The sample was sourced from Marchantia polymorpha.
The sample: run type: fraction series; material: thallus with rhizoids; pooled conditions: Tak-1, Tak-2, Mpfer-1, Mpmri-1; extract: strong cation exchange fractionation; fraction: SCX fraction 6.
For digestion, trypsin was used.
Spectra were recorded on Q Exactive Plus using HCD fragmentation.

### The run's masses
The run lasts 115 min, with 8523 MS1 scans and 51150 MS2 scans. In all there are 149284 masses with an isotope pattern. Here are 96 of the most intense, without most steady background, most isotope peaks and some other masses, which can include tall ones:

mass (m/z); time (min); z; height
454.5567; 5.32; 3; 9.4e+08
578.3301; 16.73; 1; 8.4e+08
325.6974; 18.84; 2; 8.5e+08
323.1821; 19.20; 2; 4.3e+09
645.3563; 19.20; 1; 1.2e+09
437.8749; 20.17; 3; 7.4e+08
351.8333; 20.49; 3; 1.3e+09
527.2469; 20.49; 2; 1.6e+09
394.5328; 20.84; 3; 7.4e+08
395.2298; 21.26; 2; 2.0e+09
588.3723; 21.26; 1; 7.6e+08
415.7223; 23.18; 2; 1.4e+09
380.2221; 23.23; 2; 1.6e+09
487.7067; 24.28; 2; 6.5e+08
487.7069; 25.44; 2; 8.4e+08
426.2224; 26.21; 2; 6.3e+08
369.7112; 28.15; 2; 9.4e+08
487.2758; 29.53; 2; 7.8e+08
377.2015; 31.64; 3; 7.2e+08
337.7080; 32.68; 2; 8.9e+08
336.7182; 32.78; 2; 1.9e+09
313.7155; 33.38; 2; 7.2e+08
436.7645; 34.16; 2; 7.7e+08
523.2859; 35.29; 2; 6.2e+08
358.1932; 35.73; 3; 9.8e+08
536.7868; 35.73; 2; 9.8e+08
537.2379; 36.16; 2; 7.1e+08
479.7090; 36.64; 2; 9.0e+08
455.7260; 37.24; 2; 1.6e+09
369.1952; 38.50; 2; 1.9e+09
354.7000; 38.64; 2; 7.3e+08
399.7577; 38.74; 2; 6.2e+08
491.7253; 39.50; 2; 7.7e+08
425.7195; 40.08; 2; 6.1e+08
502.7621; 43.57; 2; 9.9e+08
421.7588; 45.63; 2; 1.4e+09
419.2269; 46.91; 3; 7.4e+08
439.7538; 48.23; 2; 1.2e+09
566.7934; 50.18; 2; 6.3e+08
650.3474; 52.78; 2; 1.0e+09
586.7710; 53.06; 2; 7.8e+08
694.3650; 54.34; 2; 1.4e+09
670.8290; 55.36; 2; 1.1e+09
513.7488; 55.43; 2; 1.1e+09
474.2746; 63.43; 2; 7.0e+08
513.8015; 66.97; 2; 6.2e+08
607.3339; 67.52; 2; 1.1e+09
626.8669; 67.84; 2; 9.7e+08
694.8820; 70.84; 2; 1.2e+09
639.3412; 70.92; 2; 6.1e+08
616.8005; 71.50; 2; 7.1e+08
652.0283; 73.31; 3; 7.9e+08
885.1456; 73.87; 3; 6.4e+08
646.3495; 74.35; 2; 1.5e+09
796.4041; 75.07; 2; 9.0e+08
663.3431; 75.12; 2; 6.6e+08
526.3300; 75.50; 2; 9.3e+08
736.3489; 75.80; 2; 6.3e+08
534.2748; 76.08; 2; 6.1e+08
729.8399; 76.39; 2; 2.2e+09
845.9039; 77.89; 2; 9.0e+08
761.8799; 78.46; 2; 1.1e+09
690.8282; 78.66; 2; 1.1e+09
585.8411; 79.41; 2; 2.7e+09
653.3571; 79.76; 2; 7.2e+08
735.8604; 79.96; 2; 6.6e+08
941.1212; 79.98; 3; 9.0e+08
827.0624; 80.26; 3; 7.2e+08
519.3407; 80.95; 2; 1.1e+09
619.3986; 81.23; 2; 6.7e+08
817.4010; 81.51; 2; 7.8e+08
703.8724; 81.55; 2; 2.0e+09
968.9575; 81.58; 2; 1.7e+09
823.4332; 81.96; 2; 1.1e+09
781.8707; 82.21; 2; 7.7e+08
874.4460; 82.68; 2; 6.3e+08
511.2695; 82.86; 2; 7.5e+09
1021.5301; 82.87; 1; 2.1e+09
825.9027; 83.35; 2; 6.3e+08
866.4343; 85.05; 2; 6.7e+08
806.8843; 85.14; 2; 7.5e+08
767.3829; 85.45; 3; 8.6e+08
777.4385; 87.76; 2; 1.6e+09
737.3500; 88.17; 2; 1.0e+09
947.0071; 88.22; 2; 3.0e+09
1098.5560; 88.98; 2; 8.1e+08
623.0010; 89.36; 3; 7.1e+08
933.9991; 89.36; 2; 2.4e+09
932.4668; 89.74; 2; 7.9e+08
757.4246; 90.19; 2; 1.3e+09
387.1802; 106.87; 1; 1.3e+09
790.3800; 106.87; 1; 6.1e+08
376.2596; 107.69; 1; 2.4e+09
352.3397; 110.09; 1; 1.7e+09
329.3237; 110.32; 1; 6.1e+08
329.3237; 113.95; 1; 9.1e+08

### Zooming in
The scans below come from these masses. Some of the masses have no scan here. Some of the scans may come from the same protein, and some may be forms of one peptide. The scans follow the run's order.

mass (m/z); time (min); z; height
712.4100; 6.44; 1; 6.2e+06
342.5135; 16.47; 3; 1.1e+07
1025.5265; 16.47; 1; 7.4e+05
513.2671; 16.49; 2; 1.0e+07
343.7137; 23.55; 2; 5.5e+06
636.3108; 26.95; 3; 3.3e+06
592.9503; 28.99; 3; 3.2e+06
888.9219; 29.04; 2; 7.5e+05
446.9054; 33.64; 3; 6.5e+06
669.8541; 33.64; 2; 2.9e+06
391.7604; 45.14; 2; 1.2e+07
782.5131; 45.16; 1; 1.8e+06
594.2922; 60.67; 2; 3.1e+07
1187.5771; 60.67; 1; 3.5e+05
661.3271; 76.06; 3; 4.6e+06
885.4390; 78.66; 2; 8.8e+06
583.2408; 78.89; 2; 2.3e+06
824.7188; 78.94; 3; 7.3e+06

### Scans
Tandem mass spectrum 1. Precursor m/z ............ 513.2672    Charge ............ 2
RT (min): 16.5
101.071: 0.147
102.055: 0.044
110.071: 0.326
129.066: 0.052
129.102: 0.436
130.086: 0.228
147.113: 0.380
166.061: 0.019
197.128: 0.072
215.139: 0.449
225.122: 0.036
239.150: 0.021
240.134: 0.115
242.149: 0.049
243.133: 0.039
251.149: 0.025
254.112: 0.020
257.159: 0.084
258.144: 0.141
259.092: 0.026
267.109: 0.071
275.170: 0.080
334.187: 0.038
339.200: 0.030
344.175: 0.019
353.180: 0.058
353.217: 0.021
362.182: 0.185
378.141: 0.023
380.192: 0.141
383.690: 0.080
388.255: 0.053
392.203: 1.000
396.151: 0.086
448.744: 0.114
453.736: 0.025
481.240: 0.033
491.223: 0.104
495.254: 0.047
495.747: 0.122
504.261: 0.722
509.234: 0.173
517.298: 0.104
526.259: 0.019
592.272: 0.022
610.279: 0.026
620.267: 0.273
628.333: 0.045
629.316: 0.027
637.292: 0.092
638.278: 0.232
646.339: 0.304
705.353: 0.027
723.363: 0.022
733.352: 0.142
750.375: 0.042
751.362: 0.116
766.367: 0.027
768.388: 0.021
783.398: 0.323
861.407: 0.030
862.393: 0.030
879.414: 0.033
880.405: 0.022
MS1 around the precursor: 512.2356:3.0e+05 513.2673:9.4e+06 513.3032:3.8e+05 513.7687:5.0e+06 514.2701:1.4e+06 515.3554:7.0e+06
Ion assignments: 147.11 y1; 275.17 y2; 388.26 y3; 517.30 y4; 646.34 y5; 783.40 y6; 392.20 y6++; 448.74 y7++; 243.13 b2; 380.19 b3; 509.23 b4; 638.28 b5; 751.36 b6; 879.41 b7; 129.10 y1-H2O; 130.09 y1-NH3; 257.16 y2-H2O; 258.14 y2-NH3; 628.33 y5-H2O; 629.32 y5-NH3; 766.37 y6-NH3; 383.69 y6-NH3++; 225.12 b2-H2O; 362.18 b3-H2O; 491.22 b4-H2O; 620.27 b5-H2O; 733.35 b6-H2O; 861.41 b7-H2O; 862.39 b7-NH3; 102.06 a1; 215.14 a2; 481.24 a4; 610.28 a5; 723.36 a6; 504.26 precursor-H2O++; 242.15 IQ internal; 251.15 IH internal; 259.09 EE internal; 267.11 HE internal; 378.14 HEE-H2O internal; 396.15 HEE internal; 101.07 imm(Q); 110.07 imm(H)
Best candidate: EIHEEIQK (99%)
From: DSBA-like thioredoxin domain-containing protein (AXG93_3546s1110, A0A176WS30)

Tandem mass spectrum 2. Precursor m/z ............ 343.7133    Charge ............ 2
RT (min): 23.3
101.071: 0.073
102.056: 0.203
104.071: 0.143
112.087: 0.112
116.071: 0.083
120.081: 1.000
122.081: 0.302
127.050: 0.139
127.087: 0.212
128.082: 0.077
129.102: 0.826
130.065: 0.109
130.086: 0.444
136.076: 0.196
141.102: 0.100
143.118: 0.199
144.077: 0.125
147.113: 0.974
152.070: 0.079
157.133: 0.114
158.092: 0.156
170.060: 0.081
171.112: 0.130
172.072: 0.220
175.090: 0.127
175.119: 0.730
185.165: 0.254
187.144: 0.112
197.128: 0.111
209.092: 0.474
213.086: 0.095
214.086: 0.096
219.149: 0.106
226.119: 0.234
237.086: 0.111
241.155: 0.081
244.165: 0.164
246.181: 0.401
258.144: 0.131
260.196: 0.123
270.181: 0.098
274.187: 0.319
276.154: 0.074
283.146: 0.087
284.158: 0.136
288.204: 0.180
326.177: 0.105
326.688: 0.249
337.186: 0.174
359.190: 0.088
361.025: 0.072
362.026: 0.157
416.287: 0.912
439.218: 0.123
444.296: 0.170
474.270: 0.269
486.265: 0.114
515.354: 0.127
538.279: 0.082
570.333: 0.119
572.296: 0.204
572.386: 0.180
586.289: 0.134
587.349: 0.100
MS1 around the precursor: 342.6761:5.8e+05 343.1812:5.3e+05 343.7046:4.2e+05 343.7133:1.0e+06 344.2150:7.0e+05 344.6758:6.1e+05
Ion assignments: 147.11 y1; 246.18 y2; 416.29 y4; 515.35 y5; 172.07 b2; 129.10 y1-H2O; 130.09 y1-NH3; 144.08 a2; 270.18 VGL internal
Best candidate: NGVGLVK (75%); NGVGIVK (20%)
I/L variants: identical fragment masses.
From: ATP-dependent 6-phosphofructokinase (PFK, A0A176W1R0)

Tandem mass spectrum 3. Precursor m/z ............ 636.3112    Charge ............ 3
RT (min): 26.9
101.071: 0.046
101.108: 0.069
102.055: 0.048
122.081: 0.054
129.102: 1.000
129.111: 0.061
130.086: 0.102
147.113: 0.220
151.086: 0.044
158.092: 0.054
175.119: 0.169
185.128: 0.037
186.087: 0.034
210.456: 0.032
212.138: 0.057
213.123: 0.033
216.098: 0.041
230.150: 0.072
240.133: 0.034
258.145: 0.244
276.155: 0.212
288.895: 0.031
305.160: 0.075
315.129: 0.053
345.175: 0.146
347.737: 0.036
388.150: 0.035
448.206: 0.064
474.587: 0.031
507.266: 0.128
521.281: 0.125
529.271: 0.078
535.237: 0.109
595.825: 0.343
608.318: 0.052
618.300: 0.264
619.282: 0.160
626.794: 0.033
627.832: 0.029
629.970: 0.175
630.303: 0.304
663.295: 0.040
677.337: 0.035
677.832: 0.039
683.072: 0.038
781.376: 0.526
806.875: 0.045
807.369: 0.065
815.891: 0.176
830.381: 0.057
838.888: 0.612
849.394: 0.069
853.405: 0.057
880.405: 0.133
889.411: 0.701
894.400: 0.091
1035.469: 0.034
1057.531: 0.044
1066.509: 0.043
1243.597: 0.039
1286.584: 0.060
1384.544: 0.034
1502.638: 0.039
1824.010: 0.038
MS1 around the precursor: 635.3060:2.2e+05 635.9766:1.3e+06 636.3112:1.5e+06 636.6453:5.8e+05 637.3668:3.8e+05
Ion assignments: 147.11 y1; 276.16 y2; 448.21 y4; 535.24 y5; 663.30 y6; 849.39 y8; 781.38 y15++; 838.89 y16++; 889.41 y17++; 230.15 b2; 345.18 b3; 1057.53 b10; 529.27 b10++; 815.89 b16++; 880.41 b17++; 129.10 y1-H2O; 130.09 y1-NH3; 258.15 y2-H2O; 830.38 y16-NH3++; 212.14 b2-H2O; 213.12 b2-NH3; 677.34 b13-H2O++; 677.83 b13-NH3++; 806.88 b16-H2O++; 807.37 b16-NH3++; 101.11 a1; 629.97 precursor-H2O+++; 630.30 precursor-NH3+++; 216.10 QS internal; 101.07 imm(Q); 102.06 imm(E)
Best candidate: KTN[Deamidated]GGVRDEVSVQSGDEK picked at isotope +1 (90%)
From: ATP-dependent 6-phosphofructokinase (PFK, A0A176W1R0)

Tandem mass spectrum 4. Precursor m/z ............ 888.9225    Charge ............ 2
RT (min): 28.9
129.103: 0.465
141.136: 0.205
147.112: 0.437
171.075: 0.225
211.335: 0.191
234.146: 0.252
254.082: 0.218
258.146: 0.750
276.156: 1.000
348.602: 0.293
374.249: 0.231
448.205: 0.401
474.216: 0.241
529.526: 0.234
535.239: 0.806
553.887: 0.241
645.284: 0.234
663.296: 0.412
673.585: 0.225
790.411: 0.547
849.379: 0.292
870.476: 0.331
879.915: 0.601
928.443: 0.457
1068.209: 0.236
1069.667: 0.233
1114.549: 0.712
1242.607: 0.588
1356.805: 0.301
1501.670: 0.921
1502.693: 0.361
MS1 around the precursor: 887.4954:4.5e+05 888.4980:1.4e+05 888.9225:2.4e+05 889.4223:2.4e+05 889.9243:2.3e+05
Ion assignments: 147.11 y1; 276.16 y2; 448.21 y4; 535.24 y5; 663.30 y6; 849.38 y8; 928.44 b9; 1114.55 b11; 1242.61 b12; 1501.67 b15; 129.10 y1-H2O; 258.15 y2-H2O; 645.28 y6-H2O; 879.92 precursor-H2O++
Best candidate: TNGGVRDEVSVQSGDEK (90%)
From: ATP-dependent 6-phosphofructokinase (PFK, A0A176W1R0)

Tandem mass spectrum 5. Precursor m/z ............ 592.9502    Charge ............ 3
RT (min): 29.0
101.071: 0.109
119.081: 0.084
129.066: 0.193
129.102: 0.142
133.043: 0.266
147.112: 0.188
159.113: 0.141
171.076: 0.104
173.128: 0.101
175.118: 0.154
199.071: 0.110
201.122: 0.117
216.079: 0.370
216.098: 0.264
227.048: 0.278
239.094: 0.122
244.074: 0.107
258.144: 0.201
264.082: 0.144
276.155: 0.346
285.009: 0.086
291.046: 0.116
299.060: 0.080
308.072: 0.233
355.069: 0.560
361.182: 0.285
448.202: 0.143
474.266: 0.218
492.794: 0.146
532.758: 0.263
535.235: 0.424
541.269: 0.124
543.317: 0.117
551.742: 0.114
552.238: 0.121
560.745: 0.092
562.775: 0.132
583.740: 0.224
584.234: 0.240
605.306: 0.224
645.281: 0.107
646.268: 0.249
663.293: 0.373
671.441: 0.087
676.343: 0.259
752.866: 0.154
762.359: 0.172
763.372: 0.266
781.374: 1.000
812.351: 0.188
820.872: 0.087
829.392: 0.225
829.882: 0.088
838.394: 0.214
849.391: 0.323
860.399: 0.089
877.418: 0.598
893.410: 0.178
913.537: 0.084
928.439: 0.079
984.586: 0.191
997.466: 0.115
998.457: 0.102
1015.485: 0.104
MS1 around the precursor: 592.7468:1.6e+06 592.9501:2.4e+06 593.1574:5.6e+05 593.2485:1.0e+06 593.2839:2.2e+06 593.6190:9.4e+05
Same neutral mass as scan 4, at another charge and at about the same time. The peaks in common include scan 4's b9, y1, y2, y4, y5, y6 and y8.
Ion assignments: 147.11 y1; 276.16 y2; 448.20 y4; 535.24 y5; 663.29 y6; 762.36 y7; 849.39 y8; 752.87 y14++; 781.37 y15++; 838.39 y16++; 216.10 b2; 928.44 b9; 1015.49 b10; 129.10 y1-H2O; 258.14 y2-H2O; 645.28 y6-H2O; 646.27 y6-NH3; 829.88 y16-NH3++; 199.07 b2-NH3; 812.35 b8-NH3; 997.47 b10-H2O; 998.46 b10-NH3; 101.07 imm(Q)
Best candidate: TNGGVRDEVSVQSGDEK (99%)
From: ATP-dependent 6-phosphofructokinase (PFK, A0A176W1R0)

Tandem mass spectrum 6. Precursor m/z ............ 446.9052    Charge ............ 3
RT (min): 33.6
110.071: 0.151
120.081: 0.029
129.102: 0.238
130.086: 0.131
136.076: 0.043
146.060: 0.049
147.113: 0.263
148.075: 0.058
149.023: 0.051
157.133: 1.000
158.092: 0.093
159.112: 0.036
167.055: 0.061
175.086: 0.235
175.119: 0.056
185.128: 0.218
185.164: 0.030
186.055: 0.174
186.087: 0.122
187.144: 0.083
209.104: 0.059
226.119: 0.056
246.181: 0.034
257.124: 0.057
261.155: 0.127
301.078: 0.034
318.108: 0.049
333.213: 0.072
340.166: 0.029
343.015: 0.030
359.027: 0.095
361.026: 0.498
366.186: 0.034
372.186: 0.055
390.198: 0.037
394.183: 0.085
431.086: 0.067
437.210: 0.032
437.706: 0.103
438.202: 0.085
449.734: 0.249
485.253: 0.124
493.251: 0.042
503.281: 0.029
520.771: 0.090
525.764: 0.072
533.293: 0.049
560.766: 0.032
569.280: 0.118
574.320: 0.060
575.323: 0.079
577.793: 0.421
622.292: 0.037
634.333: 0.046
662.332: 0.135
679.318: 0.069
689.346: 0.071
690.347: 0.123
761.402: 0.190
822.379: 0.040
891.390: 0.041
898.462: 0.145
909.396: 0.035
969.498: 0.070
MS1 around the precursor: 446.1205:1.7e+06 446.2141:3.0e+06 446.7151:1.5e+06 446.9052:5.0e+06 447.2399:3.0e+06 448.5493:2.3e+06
Ion assignments: 147.11 y1; 246.18 y2; 333.21 y3; 533.29 y5; 662.33 y6; 761.40 y7; 898.46 y8; 449.73 y8++; 969.50 y9; 485.25 y9++; 520.77 y10++; 577.79 y11++; 634.33 y12++; 185.13 b2; 129.10 y1-H2O; 130.09 y1-NH3; 569.28 y11-NH3++; 157.13 a2; 158.09 NA-CO internal; 186.09 NA internal; 209.10 AH internal; 257.12 NAA internal; 394.18 NAAH internal; 437.21 AHVE internal; 110.07 imm(H)
Best candidate: AINAAHVEAESVK (99%)
From: ATP-dependent 6-phosphofructokinase (PFK, A0A176W1R0)

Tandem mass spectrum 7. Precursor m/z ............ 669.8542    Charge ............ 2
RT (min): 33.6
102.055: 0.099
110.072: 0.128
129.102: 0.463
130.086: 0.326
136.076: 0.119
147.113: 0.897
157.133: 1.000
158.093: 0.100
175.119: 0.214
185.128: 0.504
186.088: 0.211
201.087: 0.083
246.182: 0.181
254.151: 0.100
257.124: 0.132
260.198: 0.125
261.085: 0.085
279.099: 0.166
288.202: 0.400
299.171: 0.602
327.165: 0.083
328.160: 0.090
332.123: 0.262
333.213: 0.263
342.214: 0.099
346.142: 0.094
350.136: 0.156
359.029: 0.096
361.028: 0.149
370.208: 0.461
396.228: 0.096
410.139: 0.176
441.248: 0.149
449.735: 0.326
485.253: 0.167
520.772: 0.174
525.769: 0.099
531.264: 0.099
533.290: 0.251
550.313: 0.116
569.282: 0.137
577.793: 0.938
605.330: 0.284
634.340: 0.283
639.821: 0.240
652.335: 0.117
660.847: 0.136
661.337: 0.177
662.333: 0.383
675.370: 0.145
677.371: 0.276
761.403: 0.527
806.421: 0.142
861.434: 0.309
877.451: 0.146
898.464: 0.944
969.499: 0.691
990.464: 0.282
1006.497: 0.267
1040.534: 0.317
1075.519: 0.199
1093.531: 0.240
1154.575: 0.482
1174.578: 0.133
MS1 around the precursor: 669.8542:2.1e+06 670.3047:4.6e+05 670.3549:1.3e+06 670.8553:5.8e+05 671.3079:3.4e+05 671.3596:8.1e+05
Same neutral mass as scan 6, in a different charge state and at about the same time. Recurring here: scan 6's y7, y8, y8++, y9, y9++, y10++, y11++ and y12++.
Ion assignments: 147.11 y1; 246.18 y2; 333.21 y3; 533.29 y5; 662.33 y6; 761.40 y7; 898.46 y8; 449.74 y8++; 969.50 y9; 485.25 y9++; 1040.53 y10; 520.77 y10++; 1154.58 y11; 577.79 y11++; 634.34 y12++; 185.13 b2; 299.17 b3; 370.21 b4; 441.25 b5; 677.37 b7; 806.42 b8; 877.45 b9; 1006.50 b10; 1093.53 b11; 129.10 y1-H2O; 130.09 y1-NH3; 569.28 y11-NH3++; 1075.52 b11-H2O; 1174.58 b12-H2O; 157.13 a2; 342.21 a4; 660.85 precursor-H2O++; 661.34 precursor-NH3++; 158.09 NA-CO internal; 186.09 NA internal; 201.09 EA internal; 257.12 NAA internal; 102.06 imm(E); 110.07 imm(H)
Best candidate: AINAAHVEAESVK (99%)
From: ATP-dependent 6-phosphofructokinase (PFK, A0A176W1R0)

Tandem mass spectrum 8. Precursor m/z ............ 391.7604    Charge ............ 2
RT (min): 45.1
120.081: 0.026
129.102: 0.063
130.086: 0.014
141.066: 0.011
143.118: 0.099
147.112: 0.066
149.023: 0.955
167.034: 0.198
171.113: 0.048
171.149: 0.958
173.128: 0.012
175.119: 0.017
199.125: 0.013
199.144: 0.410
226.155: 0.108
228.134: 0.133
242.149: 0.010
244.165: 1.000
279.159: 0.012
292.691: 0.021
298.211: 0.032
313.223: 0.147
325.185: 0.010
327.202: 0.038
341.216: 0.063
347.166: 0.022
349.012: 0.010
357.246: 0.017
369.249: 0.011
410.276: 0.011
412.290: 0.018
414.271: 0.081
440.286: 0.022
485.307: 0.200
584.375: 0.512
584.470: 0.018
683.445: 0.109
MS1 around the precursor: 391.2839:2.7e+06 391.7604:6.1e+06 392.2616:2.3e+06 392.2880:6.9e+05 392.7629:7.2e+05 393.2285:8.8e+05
Ion assignments: 147.11 y1; 244.17 y2; 357.25 y3; 414.27 y4; 485.31 y5; 584.38 y6; 292.69 y6++; 683.45 y7; 199.14 b2; 298.21 b3; 369.25 b4; 129.10 y1-H2O; 130.09 y1-NH3; 226.16 y2-H2O; 199.13 y4-NH3++; 171.15 a2; 143.12 VA-CO internal; 171.11 VA internal; 228.13 VAG internal; 242.15 AGI internal; 327.20 VVAG internal; 341.22 VAGI internal
Best candidate: VVVAGIPK (99%)
From: ATP-dependent 6-phosphofructokinase (PFK, A0A176W1R0)

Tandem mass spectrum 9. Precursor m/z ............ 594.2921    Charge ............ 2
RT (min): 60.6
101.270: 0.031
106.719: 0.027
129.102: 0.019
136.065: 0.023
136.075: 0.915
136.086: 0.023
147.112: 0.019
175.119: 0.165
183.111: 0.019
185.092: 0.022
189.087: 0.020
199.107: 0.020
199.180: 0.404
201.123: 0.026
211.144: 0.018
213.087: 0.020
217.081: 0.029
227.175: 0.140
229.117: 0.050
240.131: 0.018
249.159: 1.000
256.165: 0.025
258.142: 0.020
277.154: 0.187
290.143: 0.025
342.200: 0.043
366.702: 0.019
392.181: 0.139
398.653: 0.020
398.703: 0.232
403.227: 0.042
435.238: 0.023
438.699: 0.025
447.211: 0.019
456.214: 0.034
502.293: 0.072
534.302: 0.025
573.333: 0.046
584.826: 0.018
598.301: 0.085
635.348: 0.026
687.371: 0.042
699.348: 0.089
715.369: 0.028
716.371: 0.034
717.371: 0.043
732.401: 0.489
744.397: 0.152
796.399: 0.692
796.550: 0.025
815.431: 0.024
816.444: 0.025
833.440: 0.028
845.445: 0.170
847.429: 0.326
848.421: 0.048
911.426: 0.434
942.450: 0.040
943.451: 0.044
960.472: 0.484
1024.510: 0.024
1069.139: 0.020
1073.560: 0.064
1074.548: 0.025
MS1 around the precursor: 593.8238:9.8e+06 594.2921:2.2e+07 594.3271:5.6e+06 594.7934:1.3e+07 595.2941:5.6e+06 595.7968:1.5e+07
Ion assignments: 175.12 y1; 435.24 y3; 598.30 y4; 699.35 y5; 796.40 y6; 398.70 y6++; 911.43 y7; 456.21 y7++; 1024.51 y8; 277.15 b2; 392.18 b3; 534.30 y4-CH4SO; 635.35 y5-CH4SO; 732.40 y6-CH4SO; 366.70 y6-CH4SO++; 847.43 y7-CH4SO; 447.21 y7-H2O++; 249.16 a2; 185.09 DP-CO internal; 199.11 PT internal; 201.12 ID-CO internal; 213.09 DP internal; 229.12 ID internal; 136.08 imm(Y)
Best candidate: YIDPTYM[Oxidation]IR (99%)
From: ATP-dependent 6-phosphofructokinase (PFK, A0A176W1R0)

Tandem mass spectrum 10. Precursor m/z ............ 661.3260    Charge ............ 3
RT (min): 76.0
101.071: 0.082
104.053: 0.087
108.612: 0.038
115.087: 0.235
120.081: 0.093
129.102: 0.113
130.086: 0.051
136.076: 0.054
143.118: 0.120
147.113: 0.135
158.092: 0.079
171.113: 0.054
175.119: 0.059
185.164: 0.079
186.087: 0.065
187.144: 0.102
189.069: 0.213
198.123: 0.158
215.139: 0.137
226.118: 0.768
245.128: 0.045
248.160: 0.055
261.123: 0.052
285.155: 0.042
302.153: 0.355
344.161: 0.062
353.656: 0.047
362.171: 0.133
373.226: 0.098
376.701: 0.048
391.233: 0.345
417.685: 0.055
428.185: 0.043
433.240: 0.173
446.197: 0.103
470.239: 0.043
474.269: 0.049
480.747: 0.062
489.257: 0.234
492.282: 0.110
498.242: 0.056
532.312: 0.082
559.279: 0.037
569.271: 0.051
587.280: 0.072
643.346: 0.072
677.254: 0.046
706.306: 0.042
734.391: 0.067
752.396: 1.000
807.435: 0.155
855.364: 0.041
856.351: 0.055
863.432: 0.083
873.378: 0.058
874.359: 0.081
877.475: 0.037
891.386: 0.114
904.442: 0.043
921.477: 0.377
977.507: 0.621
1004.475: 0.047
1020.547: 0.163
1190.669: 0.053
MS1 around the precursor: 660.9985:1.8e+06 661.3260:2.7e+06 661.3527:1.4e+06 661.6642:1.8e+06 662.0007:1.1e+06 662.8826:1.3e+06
Ion assignments: nothing assigned
Best candidate: no peptide assigned

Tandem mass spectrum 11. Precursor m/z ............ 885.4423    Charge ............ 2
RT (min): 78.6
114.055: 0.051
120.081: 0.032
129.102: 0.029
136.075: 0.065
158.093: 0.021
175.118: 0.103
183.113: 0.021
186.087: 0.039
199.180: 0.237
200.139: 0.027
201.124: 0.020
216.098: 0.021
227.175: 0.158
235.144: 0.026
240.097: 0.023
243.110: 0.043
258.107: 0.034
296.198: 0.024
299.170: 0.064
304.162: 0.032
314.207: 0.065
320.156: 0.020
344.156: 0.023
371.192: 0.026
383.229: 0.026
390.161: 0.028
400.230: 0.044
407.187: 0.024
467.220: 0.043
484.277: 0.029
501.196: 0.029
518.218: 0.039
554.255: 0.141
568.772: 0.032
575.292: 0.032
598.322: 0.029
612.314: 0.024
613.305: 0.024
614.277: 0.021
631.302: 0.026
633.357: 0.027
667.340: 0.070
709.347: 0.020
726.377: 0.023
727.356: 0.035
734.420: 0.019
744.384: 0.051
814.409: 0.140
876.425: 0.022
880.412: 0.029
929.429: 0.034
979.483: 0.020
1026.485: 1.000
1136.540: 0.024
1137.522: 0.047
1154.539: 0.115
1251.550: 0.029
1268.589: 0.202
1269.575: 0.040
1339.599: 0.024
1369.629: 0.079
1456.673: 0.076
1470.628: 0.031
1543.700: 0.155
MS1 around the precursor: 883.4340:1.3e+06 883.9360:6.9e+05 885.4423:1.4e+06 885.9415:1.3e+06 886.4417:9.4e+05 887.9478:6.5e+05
Ion assignments: 175.12 y1; 304.16 y2; 467.22 y3; 554.26 y4; 667.34 y5; 814.41 y6; 929.43 y7; 1026.49 y8; 1154.54 y9; 1268.59 y10; 1369.63 y11; 1456.67 y12; 1543.70 y13; 227.18 b2; 314.21 b3; 744.38 b7; 158.09 y1-NH3; 1136.54 y9-H2O; 1137.52 y9-NH3; 568.77 y9-H2O++; 1251.55 y10-NH3; 296.20 b3-H2O; 383.23 b4-H2O; 484.28 b5-H2O; 598.32 b6-H2O; 726.38 b7-H2O; 727.36 b7-NH3; 199.18 a2; 876.43 precursor-H2O++; 183.11 LS-H2O internal; 201.12 LS internal; 216.10 TN internal; 243.11 NQ internal; 344.16 TNQ internal; 390.16 SSTN internal; 120.08 imm(F); 136.08 imm(Y)
Best candidate: LLSSTNQPDFLSYER (99%)
From: ATP-dependent 6-phosphofructokinase (PFK, A0A176W1R0)

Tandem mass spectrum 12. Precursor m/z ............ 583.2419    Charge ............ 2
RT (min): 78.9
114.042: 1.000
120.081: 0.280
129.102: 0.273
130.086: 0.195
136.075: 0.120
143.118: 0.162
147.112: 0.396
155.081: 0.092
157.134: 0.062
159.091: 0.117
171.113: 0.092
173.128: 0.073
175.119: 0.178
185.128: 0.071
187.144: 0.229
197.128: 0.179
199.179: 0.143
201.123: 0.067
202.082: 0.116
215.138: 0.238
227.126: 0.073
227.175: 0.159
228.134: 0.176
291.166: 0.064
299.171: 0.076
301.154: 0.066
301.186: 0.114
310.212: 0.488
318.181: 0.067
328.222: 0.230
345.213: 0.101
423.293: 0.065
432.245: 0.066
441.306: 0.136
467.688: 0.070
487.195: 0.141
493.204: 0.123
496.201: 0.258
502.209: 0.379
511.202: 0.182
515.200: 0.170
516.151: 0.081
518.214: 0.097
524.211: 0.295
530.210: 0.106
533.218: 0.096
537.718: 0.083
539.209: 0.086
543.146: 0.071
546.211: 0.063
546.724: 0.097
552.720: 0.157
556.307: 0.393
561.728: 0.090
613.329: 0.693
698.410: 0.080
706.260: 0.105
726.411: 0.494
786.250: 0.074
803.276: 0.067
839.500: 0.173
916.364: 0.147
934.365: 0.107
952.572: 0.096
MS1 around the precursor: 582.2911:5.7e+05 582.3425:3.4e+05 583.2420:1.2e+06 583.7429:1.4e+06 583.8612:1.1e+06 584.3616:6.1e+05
Ion assignments: nothing assigned
Best candidate: unknown

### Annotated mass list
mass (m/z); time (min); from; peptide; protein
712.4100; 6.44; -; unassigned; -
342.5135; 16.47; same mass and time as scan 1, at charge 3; EIHEEIQK; DSBA-like thioredoxin domain-containing protein (A0A176WS30)
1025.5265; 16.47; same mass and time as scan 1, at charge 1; EIHEEIQK; DSBA-like thioredoxin domain-containing protein (A0A176WS30)
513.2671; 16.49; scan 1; EIHEEIQK; DSBA-like thioredoxin domain-containing protein (A0A176WS30)
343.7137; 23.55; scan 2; NGVGLVK (I or L uncertain); PFK
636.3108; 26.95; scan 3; KTN[Deamidated]GGVRDEVSVQSGDEK picked at isotope +1; PFK
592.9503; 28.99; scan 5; TNGGVRDEVSVQSGDEK; PFK
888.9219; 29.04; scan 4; TNGGVRDEVSVQSGDEK; PFK
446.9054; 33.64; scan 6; AINAAHVEAESVK; PFK
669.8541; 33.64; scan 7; AINAAHVEAESVK; PFK
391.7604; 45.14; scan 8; VVVAGIPK; PFK
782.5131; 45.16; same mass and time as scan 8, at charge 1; VVVAGIPK; PFK
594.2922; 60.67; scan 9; YIDPTYM[Oxidation]IR; PFK
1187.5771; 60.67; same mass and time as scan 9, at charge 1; YIDPTYM[Oxidation]IR; PFK
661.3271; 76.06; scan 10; unassigned; -
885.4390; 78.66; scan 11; LLSSTNQPDFLSYER; PFK
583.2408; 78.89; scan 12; unassigned; -
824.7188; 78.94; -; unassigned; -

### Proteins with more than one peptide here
- Scans 2, 3, 4, 5, 6, 7, 8, 9 and 11: 7 peptides of ATP-dependent 6-phosphofructokinase (PFK, A0A176W1R0). These scans cover residues 301-308, 333-352, 460-468, 532-546 and 578-595 of its 690 residues.